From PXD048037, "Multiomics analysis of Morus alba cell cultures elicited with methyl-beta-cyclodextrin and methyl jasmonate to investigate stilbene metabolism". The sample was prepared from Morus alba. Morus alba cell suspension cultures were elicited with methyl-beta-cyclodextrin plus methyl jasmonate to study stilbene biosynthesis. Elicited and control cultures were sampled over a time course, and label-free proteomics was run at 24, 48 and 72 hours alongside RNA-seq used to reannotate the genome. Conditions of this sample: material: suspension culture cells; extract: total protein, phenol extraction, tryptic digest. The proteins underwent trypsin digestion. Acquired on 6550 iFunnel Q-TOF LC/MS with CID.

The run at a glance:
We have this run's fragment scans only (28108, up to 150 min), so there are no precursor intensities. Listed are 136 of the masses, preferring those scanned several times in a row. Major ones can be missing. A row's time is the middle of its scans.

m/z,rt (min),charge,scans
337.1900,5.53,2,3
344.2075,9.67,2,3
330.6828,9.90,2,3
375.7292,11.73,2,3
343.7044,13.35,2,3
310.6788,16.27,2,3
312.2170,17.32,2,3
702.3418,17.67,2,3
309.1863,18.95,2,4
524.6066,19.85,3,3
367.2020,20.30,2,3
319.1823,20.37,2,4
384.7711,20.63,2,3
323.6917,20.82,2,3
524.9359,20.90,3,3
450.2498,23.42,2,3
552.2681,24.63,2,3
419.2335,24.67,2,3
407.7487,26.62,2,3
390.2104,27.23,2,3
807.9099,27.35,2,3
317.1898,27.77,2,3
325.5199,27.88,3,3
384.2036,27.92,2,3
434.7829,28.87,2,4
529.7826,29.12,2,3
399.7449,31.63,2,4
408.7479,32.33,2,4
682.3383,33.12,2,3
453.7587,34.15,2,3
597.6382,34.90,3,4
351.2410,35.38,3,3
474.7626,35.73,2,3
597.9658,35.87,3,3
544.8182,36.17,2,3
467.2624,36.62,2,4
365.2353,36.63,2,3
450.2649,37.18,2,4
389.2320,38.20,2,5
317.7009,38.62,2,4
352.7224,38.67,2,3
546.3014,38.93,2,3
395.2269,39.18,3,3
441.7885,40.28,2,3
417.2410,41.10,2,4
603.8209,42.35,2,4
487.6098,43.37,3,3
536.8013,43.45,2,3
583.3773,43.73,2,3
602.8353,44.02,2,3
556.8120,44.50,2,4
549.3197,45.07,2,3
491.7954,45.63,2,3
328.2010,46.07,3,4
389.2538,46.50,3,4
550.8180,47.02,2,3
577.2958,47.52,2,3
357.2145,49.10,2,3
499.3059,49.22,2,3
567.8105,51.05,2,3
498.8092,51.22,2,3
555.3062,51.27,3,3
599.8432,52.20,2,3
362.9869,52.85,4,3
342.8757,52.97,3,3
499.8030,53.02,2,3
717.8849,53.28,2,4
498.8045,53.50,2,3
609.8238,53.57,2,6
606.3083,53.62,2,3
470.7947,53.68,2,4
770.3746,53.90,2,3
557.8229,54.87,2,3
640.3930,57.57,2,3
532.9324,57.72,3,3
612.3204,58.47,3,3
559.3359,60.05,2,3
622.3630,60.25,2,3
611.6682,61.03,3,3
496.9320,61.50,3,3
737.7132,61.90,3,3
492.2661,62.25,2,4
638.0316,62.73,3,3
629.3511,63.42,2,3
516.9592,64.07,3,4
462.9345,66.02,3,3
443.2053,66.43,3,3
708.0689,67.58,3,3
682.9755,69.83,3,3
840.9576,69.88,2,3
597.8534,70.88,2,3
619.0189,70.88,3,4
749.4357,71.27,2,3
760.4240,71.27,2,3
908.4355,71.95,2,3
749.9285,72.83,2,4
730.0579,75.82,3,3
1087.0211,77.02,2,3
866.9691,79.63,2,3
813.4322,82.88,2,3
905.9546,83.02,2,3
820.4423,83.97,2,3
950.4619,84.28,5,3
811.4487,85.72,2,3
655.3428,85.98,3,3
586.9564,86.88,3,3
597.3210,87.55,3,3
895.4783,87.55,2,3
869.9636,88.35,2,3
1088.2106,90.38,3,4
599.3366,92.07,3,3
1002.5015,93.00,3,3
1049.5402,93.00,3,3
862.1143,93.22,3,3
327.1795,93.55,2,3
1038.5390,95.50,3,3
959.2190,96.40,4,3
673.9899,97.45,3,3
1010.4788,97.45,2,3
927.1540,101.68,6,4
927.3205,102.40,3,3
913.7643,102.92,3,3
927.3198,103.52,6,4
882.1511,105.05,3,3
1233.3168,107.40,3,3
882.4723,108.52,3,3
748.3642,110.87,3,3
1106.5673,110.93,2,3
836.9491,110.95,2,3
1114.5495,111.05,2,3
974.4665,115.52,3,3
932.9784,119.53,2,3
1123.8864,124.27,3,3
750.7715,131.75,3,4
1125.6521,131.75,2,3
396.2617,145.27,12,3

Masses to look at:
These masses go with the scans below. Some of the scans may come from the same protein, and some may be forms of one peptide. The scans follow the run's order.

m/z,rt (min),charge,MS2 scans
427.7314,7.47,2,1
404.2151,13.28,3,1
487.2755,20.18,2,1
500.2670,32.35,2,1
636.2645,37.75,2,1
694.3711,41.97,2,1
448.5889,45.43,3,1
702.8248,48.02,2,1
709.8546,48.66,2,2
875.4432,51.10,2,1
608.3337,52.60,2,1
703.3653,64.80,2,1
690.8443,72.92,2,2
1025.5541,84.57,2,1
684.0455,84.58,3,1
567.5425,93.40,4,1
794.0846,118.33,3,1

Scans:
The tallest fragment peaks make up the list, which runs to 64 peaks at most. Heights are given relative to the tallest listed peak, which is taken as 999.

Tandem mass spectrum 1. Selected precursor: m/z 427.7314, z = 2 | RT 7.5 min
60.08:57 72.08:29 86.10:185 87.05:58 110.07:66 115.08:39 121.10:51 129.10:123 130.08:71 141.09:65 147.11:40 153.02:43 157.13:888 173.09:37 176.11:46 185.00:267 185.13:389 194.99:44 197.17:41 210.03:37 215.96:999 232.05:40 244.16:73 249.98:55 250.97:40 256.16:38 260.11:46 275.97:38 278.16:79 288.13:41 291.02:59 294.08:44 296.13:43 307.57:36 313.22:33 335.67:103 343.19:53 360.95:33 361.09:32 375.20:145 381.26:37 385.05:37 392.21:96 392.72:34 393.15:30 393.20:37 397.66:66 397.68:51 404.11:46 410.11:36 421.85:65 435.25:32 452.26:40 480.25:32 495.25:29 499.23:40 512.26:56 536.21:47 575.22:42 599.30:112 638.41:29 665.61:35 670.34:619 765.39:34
Peak labels: y2 = 278.16, y3 = 375.20, y4 = 512.26, y5 = 599.30, y6 = 670.34, y6++ = 335.67, y7++ = 392.21, b2 = 185.13, b4 = 343.19, b5 = 480.25, y1-H2O = 129.10, y4-NH3 = 495.25, a2 = 157.13, a5 = 452.26, int ASH = 296.13, L/I immonium = 86.10, H immonium = 110.07
Candidate: ALASHPMK - 99%

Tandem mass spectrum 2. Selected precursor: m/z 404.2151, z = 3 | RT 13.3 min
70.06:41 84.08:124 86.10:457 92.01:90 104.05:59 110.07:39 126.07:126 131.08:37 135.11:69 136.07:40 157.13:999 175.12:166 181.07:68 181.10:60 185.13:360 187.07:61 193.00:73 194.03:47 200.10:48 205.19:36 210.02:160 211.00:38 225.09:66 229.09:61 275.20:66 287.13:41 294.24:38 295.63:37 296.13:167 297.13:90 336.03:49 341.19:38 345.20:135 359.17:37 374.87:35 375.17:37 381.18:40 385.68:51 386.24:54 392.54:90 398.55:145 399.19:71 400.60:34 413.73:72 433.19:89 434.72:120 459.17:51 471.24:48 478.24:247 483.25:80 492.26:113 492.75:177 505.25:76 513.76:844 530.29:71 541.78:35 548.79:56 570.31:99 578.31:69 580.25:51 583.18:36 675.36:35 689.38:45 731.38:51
Against scan 1, this peptide measures about 356.18 Da heavier. The peaks in common include that scan's b2. Moved by the same mass, divided by the ion's charge: scan 1's y3 to 731.38 (y6 here), y6++ to 513.76 (y9++ here).
Peak labels: y6 = 731.38, y7++ = 434.72, y8++ = 478.24, y9++ = 513.76, b2 = 185.13, y2-NH3 = 287.13, y9-NH3++ = 505.25, a2 = 157.13, int ASH = 296.13, P immonium = 70.06, L/I immonium = 86.10, M immonium = 104.05, H immonium = 110.07
Candidate: ALASHPMKANK[+43.0058] - 85% or other - 15%

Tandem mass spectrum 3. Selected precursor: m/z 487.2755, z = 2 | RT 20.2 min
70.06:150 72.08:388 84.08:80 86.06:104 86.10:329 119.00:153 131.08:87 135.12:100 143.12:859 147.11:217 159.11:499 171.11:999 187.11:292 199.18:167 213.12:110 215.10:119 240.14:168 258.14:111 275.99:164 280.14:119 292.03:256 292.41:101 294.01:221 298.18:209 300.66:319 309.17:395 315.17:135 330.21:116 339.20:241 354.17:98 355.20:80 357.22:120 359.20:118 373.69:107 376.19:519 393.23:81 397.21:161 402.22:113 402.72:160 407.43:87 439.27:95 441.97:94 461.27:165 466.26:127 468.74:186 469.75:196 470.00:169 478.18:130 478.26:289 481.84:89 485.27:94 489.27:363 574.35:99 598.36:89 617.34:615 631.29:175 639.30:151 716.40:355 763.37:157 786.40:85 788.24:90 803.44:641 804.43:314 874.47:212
Peak labels: y3 = 376.19, y4 = 489.27, y5 = 617.34, y5++ = 309.17, y6 = 716.40, y7 = 803.44, y7++ = 402.22, y8 = 874.47, b2 = 171.11, b3 = 258.14, b4 = 357.22, b5 = 485.27, b6 = 598.36, y5-NH3++ = 300.66, y7-NH3 = 786.40, b3-H2O = 240.14, b4-H2O = 339.20, a2 = 143.12, precursor-H2O++ = 478.26, int SV-CO = 159.11, int SV = 187.11, int SVQ = 315.17, V immonium = 72.08, L/I immonium = 86.10
Candidate: VASVQISNR - 99%

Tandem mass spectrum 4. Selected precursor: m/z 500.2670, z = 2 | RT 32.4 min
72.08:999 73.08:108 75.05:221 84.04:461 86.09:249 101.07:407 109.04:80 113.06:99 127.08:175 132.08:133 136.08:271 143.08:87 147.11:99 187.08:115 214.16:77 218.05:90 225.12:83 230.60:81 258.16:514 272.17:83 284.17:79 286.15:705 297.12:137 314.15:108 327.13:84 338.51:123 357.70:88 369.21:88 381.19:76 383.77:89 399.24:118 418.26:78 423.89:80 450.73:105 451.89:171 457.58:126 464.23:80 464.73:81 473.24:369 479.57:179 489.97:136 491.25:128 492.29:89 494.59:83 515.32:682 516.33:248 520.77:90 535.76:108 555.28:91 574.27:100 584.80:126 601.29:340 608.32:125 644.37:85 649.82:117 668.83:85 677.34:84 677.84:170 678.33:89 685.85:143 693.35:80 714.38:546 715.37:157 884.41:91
Peak labels: y5 = 473.24, y6 = 601.29, y7 = 714.38, y7++ = 357.70, y8++ = 450.73, b2 = 286.15, b3 = 399.24, a2 = 258.16, int PGDG = 327.13, V immonium = 72.08, Q-NH3 immonium = 84.04, L/I immonium = 86.09, Q immonium = 101.07
Candidate: VWIQPGDGK - 95%

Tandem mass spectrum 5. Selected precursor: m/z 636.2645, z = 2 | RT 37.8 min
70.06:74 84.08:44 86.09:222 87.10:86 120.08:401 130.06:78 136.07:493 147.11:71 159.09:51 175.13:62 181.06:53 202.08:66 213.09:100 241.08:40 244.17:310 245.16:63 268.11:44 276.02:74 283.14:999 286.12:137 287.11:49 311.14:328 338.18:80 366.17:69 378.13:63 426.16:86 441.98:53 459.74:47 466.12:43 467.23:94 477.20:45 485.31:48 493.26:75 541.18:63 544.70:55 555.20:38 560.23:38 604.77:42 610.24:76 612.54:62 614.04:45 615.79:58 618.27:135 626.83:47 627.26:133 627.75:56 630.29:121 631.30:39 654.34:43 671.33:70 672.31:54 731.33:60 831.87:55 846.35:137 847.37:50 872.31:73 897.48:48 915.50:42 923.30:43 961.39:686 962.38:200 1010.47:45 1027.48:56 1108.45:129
Peak labels: y2 = 338.18, y3 = 467.23, y4 = 630.29, y5 = 731.33, y5++ = 366.17, y6 = 846.35, y7 = 961.39, y8 = 1108.45, b2 = 311.14, b3 = 426.16, a2 = 283.14, precursor-H2O++ = 627.26, precursor-NH3++ = 627.75, int FDD = 378.13, F immonium = 120.08, Y immonium = 136.07
Candidate: YFDDTYEYR - 99%

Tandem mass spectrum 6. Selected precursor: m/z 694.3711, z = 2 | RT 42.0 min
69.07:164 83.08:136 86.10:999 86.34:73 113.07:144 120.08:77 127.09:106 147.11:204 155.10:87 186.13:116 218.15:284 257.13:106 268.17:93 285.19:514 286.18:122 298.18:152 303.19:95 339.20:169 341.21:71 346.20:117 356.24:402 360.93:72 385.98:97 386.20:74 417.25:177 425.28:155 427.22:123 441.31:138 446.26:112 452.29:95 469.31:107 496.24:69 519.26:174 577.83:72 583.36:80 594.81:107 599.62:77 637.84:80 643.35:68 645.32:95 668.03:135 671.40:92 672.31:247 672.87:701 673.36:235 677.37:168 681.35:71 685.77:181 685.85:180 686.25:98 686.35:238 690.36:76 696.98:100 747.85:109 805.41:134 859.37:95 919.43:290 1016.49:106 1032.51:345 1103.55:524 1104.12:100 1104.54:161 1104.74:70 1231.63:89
Peak labels: y2 = 218.15, y4 = 417.25, y6 = 690.36, y8 = 919.43, y9 = 1032.51, y10 = 1103.55, y11++ = 637.84, b2 = 285.19, b3 = 356.24, b4 = 469.31, b5 = 583.36, b2-NH3 = 268.17, b3-NH3 = 339.20, b4-NH3 = 452.29, b6-NH3 = 681.35, precursor-NH3++ = 685.85, L/I immonium = 86.10, precursor-NH3++ iso1 = 686.35
Candidate: LK[+43.0058]AINDIC[+57.0215]AQAK - 70% or [+43.0058]-LKAINDIC[+57.0215]AQAK - 20%

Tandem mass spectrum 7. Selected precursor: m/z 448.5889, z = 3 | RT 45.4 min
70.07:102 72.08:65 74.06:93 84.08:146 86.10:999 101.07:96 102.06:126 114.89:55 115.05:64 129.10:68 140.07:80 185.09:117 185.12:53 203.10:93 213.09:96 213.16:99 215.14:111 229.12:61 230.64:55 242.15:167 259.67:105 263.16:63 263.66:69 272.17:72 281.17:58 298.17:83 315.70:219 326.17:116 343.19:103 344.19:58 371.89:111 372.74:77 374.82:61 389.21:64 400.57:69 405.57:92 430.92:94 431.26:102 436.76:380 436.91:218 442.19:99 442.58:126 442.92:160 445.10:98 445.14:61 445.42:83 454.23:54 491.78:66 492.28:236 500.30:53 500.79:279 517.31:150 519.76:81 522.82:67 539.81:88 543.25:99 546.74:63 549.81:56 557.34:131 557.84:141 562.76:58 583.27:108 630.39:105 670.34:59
Peak labels: y1++ = 74.06, y4++ = 230.64, y5 = 517.31, y6 = 630.39, y6++ = 315.70, y8++ = 436.76, y9++ = 500.79, y10++ = 557.34, y10+++ = 371.89, y1-H2O = 129.10, y9-H2O++ = 491.78, y9-NH3++ = 492.28, b2-H2O = 213.09, b3-H2O = 326.17, b4-H2O = 454.23, b5-H2O = 583.27, a1 = 102.06, a2 = 203.10, precursor-H2O+++ = 442.58, precursor-NH3+++ = 442.92, int TL = 215.14, int LQ = 242.15, int TLQ = 343.19, K-NH3 immonium = 84.08, L/I immonium = 86.10, y10++ iso1 = 557.84
Candidate: ETLQEIIGQGKK - 99%

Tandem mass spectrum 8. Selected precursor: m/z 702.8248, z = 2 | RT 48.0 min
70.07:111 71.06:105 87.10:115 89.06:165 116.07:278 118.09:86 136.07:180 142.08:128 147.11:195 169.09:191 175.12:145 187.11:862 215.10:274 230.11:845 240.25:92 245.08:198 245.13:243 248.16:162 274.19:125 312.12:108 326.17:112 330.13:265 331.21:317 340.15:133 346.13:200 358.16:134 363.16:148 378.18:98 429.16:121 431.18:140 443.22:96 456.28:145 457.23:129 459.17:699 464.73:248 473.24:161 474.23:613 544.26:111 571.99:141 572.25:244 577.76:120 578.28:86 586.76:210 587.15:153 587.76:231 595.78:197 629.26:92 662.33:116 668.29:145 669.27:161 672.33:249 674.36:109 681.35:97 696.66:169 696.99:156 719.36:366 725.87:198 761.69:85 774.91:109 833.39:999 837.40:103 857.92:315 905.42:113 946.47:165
Peak labels: y1 = 175.12, y2 = 274.19, y3 = 331.21, y6 = 662.33, y7 = 719.36, y8 = 833.39, y9 = 946.47, y11++ = 595.78, b2 = 215.10, b3 = 330.13, b4 = 459.17, b5 = 572.25, y9-H2O++ = 464.73, y11-H2O++ = 586.76, b3-H2O = 312.12, b6-H2O = 668.29, b6-NH3 = 669.27, a2 = 187.11, int DEI-H2O = 340.15, int DEI = 358.16, int VDEI = 457.23
Candidate: DVDEINGCDIGVR - 99%

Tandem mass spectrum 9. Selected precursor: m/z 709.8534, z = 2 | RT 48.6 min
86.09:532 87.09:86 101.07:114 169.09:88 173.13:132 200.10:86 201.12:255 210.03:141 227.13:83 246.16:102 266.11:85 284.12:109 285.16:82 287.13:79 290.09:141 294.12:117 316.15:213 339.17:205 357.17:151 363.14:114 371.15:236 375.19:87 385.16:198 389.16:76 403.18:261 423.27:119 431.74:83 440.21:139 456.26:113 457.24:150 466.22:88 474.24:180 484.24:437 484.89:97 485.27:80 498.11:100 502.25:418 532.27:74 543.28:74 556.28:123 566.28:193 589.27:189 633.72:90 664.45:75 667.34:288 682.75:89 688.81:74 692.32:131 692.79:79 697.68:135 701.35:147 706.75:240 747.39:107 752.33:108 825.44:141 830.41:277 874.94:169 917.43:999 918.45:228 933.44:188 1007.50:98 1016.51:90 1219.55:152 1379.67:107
Peak labels: y4 = 566.28, y5 = 667.34, y6 = 830.41, y7 = 917.43, y8 = 1016.51, b2 = 201.12, b3 = 316.15, b4 = 403.18, b5 = 502.25, b6 = 589.27, b5-H2O = 484.24, a2 = 173.13, a4 = 375.19, L/I immonium = 86.09
Candidate: LSDSVSYTDIYR - 90%

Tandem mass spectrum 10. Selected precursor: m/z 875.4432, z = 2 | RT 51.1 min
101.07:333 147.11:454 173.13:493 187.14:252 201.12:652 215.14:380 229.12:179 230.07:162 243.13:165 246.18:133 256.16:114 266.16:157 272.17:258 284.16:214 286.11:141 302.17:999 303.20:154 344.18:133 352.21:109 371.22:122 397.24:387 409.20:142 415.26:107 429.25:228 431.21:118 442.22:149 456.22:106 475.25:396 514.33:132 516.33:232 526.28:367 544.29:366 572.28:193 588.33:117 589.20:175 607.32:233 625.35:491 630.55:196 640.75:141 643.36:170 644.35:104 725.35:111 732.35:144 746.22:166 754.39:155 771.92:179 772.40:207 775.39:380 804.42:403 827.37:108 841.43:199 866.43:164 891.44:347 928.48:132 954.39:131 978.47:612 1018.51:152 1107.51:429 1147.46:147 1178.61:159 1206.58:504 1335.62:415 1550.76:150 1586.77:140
Peak labels: y1 = 147.11, y2 = 246.18, y4 = 475.25, y5 = 588.33, y7 = 804.42, y8 = 891.44, y9 = 978.47, y10 = 1107.51, y11 = 1206.58, y12 = 1335.62, b2 = 215.14, b3 = 302.17, b4 = 415.26, b5 = 544.29, b6 = 643.36, b7 = 772.40, b3-H2O = 284.16, b4-H2O = 397.24, b5-H2O = 526.28, b6-H2O = 625.35, b7-H2O = 754.39, b8-H2O = 841.43, b15-NH3 = 1586.77, precursor-H2O++ = 866.43, int IS-CO = 173.13, int IS = 201.12, int EV = 229.12
Candidate: TISLEVESSDTIDNVK - 75% or other - 25%

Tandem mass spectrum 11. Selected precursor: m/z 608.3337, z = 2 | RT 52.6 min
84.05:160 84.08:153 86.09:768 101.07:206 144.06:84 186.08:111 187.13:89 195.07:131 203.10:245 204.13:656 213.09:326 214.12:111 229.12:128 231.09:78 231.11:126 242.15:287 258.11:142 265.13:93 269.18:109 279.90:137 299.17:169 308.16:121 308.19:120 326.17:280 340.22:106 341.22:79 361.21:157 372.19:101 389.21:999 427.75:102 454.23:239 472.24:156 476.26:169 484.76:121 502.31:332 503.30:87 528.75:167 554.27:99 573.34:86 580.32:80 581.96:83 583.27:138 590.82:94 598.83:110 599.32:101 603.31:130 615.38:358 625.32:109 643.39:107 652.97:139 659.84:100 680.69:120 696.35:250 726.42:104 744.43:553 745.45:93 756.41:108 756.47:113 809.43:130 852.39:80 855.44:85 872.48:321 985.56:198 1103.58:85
Peak labels: y2 = 204.13, y4 = 389.21, y5 = 502.31, y6 = 615.38, y6++ = 308.19, y7 = 744.43, y8 = 872.48, y9 = 985.56, b2 = 231.09, b4 = 472.24, y4-NH3 = 372.19, y7-H2O = 726.42, y8-NH3 = 855.44, y8-H2O++ = 427.75, b2-H2O = 213.09, b3-H2O = 326.17, b4-H2O = 454.23, b5-H2O = 583.27, b6-H2O = 696.35, b7-H2O = 809.43, a2 = 203.10, precursor-H2O++ = 599.32, int LQ = 242.15, int IGQ = 299.17, K-NH3 immonium = 84.08, L/I immonium = 86.09
Candidate: ETLQEIIGQGK - 99%

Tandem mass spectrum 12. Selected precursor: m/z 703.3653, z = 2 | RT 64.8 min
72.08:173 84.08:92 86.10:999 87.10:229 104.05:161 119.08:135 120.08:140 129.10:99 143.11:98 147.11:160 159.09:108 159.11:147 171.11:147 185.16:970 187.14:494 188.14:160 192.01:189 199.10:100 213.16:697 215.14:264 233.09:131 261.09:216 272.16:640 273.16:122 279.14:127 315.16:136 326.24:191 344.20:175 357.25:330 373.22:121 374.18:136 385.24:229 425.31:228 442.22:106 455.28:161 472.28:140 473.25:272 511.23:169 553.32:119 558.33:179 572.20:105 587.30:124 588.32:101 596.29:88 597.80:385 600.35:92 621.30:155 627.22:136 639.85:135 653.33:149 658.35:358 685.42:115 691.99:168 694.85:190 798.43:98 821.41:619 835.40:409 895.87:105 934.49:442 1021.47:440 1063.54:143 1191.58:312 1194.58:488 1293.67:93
Peak labels: y1 = 147.11, y5 = 621.30, y7 = 835.40, y8 = 1021.47, y8++ = 511.23, y10 = 1191.58, y10++ = 596.29, b2 = 215.14, b3 = 272.16, b4 = 385.24, y1-H2O = 129.10, b5-H2O = 553.32, a2 = 187.14, a4 = 357.25, precursor-NH3++ = 694.85, V immonium = 72.08, L/I immonium = 86.10, L/I immonium iso1 = 87.10
Candidate: TLGLWDVNC[+57.0215]TVK - 99%
Probably co-isolated: IVMELYADVTPR, charge 2, m/z 703.87; its peaks: b2 = 213.16, y3 = 373.22, y6 = 658.35, y7 = 821.41, y9 = 1063.54, y10 = 1194.58

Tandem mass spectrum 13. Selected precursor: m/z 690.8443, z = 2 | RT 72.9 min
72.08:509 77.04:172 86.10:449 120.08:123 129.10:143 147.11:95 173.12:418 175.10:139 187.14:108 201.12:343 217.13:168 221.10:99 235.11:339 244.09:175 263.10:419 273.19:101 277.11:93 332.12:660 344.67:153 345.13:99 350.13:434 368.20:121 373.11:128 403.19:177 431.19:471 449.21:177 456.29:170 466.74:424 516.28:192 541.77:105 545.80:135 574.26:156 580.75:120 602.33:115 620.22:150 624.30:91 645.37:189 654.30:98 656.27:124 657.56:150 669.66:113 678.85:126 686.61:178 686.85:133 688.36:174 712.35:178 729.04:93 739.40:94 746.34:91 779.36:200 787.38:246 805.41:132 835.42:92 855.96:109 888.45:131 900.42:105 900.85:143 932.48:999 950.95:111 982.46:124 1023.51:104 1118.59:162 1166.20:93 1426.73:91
Peak labels: y6 = 688.36, y7 = 835.42, y8 = 932.48, y8++ = 466.74, y9++ = 516.28, y10 = 1118.59, b2 = 263.10, b3 = 350.13, b4 = 449.21, b3-H2O = 332.12, b4-H2O = 431.19, a2 = 235.11, V immonium = 72.08, L/I immonium = 86.10, F immonium = 120.08
Candidate: DFSVPFPSELSR - 40% or other - 60%

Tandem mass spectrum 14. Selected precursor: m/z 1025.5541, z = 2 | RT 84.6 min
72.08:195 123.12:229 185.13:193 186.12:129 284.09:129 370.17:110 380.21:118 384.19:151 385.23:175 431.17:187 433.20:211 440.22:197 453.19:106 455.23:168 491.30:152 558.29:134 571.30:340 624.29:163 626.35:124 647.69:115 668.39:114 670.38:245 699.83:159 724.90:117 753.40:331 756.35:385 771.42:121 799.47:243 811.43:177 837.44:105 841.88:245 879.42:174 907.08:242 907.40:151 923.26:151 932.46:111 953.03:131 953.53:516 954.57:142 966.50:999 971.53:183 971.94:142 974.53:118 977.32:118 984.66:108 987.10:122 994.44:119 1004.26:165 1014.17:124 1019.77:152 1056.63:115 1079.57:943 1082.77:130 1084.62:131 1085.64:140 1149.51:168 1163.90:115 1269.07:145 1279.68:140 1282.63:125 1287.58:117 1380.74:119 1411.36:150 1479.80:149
Peak labels: y3 = 433.20, y6 = 756.35, y8 = 966.50, y9 = 1079.57, y11 = 1279.68, y12 = 1380.74, y13 = 1479.80, b6 = 571.30, b7 = 670.38, b8 = 771.42, b10 = 971.53, b11 = 1084.62, b5-H2O = 440.22, b8-H2O = 753.40, b10-H2O = 953.53, a11 = 1056.63, int AI = 185.13, V immonium = 72.08
Candidate: GEVTAIVTTVIPLPPEEER - 90%

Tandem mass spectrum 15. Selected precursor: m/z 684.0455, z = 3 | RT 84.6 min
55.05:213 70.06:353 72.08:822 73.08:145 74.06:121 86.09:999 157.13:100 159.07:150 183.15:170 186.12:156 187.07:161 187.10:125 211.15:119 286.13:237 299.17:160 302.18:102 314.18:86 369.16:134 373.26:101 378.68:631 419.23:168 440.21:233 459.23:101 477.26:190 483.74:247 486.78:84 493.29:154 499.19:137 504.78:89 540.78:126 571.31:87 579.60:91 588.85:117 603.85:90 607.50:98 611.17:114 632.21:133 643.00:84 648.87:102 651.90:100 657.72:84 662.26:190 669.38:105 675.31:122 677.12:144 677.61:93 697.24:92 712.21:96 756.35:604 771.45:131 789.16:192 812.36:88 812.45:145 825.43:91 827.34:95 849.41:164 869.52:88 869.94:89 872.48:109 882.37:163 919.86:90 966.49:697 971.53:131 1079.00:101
The same neutral mass as scan 14, in a different charge state and at about the same time. Recurring here: that scan's b6, b10, y6 and y8.
Peak labels: y6 = 756.35, y6++ = 378.68, y8 = 966.49, b2 = 187.07, b3 = 286.13, b6 = 571.31, b9 = 872.48, b10 = 971.53, b5-H2O = 440.21, a2 = 159.07, P immonium = 70.06, V immonium = 72.08, T immonium = 74.06, L/I immonium = 86.09, V immonium iso1 = 73.08
Candidate: GEVTAIVTTVIPLPPEEER - 90%

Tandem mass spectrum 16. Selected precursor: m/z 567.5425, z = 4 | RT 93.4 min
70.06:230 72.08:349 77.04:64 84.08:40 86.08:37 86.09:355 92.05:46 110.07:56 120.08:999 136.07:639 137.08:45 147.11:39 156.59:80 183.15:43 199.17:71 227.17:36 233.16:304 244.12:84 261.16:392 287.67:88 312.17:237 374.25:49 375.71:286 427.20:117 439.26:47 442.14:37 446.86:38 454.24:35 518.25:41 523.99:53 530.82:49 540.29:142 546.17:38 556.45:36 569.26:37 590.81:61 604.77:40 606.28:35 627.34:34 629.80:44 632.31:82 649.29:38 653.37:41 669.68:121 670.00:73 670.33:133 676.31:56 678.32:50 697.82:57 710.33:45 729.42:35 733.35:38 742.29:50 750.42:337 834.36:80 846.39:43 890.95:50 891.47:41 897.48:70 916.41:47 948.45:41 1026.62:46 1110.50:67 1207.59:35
Peak labels: y2 = 312.17, y3 = 427.20, y4 = 540.29, y5 = 653.37, y6 = 750.42, y6++ = 375.71, y7 = 897.48, y16+++ = 669.68, b2 = 261.16, b3 = 374.25, b10 = 1207.59, a2 = 233.16, P immonium = 70.06, V immonium = 72.08, L/I immonium = 86.09, H immonium = 110.07, F immonium = 120.08, Y immonium = 136.07
Candidate: FIINDKDFDVYFPILDHR - 99%

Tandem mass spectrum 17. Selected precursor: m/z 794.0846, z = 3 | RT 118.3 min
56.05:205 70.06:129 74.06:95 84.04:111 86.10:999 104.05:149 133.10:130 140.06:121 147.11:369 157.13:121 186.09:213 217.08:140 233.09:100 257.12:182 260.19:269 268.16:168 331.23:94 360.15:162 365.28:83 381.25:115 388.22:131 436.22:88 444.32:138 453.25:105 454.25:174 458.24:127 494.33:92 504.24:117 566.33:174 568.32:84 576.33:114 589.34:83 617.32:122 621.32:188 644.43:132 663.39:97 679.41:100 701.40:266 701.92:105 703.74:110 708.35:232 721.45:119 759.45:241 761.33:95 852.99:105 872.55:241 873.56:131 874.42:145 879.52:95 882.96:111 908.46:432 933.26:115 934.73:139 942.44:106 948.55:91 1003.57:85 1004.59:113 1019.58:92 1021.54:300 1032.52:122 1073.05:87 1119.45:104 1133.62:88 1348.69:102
Peak labels: y1 = 147.11, y2 = 260.19, y3 = 331.23, y4 = 444.32, y6 = 644.43, y7 = 759.45, y9 = 1003.57, y12 = 1348.69, b5 = 504.24, b6 = 617.32, b11 = 1032.52, y21-NH3++ = 1073.05, int MID = 360.15, L/I immonium = 86.10, M immonium = 104.05
Candidate: AFGDLIASSGITDEMIDSLIALK - 99%
Probably co-isolated: ANPVALLLSSAMMLR, charge 2, m/z 793.94; its peaks: b7 = 679.41, y6 = 708.35, b9 = 879.52, y8 = 908.46, y9 = 1021.54

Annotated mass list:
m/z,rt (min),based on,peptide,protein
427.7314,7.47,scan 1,ALASHPMK,4-hydroxy-4-methyl-2-oxoglutarate aldolase (W9SHH1)
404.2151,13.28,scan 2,ALASHPMKANK[+43.0058],4-hydroxy-4-methyl-2-oxoglutarate aldolase (W9SHH1)
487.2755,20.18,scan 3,VASVQISNR,Heat shock protein 90 (W9SBQ7)
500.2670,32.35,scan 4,VWIQPGDGK,30S ribosomal protein S9 (W9QBL3)
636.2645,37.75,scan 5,YFDDTYEYR,Cyclin-dependent kinases regulatory subunit (W9SEA3)
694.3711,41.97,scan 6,LK[+43.0058]AINDIC[+57.0215]AQAK (site uncertain),ATP synthase subunit O (W9QMG5)
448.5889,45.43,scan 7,ETLQEIIGQGKK,ATP synthase subunit O (W9QMG5)
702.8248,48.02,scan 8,DVDEINGCDIGVR,4-hydroxy-4-methyl-2-oxoglutarate aldolase (W9SHH1)
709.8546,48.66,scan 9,LSDSVSYTDIYR,"7,8-dihydroneopterin aldolase (W9QPY2)"
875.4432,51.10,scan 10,TISLEVESSDTIDNVK (uncertain),-
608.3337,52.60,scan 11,ETLQEIIGQGK,ATP synthase subunit O (W9QMG5)
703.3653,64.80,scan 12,TLGLWDVNC[+57.0215]TVK,30S ribosomal protein S9 (W9QBL3)
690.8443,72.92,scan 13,DFSVPFPSELSR (only a guess),-
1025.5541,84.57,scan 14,GEVTAIVTTVIPLPPEEER,ATP synthase subunit O (W9QMG5)
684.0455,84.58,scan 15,GEVTAIVTTVIPLPPEEER,ATP synthase subunit O (W9QMG5)
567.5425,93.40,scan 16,FIINDKDFDVYFPILDHR,30S ribosomal protein S9 (W9QBL3)
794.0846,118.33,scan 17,AFGDLIASSGITDEMIDSLIALK,30S ribosomal protein S9 (W9QBL3)

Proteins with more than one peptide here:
- Scans 1, 2 and 8: 3 peptides of 4-hydroxy-4-methyl-2-oxoglutarate aldolase (L484_015139, W9SHH1, Morus notabilis). These scans cover residues 104-127 of its 166 residues.
- Scans 4, 12, 16 and 17: 4 peptides of 30S ribosomal protein S9 (L484_002751, W9QBL3, Morus notabilis). These scans cover residues 174-196, 262-288 and 300-311 of its 373 residues.
- Scans 6, 7, 11, 14 and 15: 4 peptides of ATP synthase subunit O (L484_012522, W9QMG5, Morus notabilis). These scans cover residues 156-167, 204-222 and 226-237 of its 285 residues.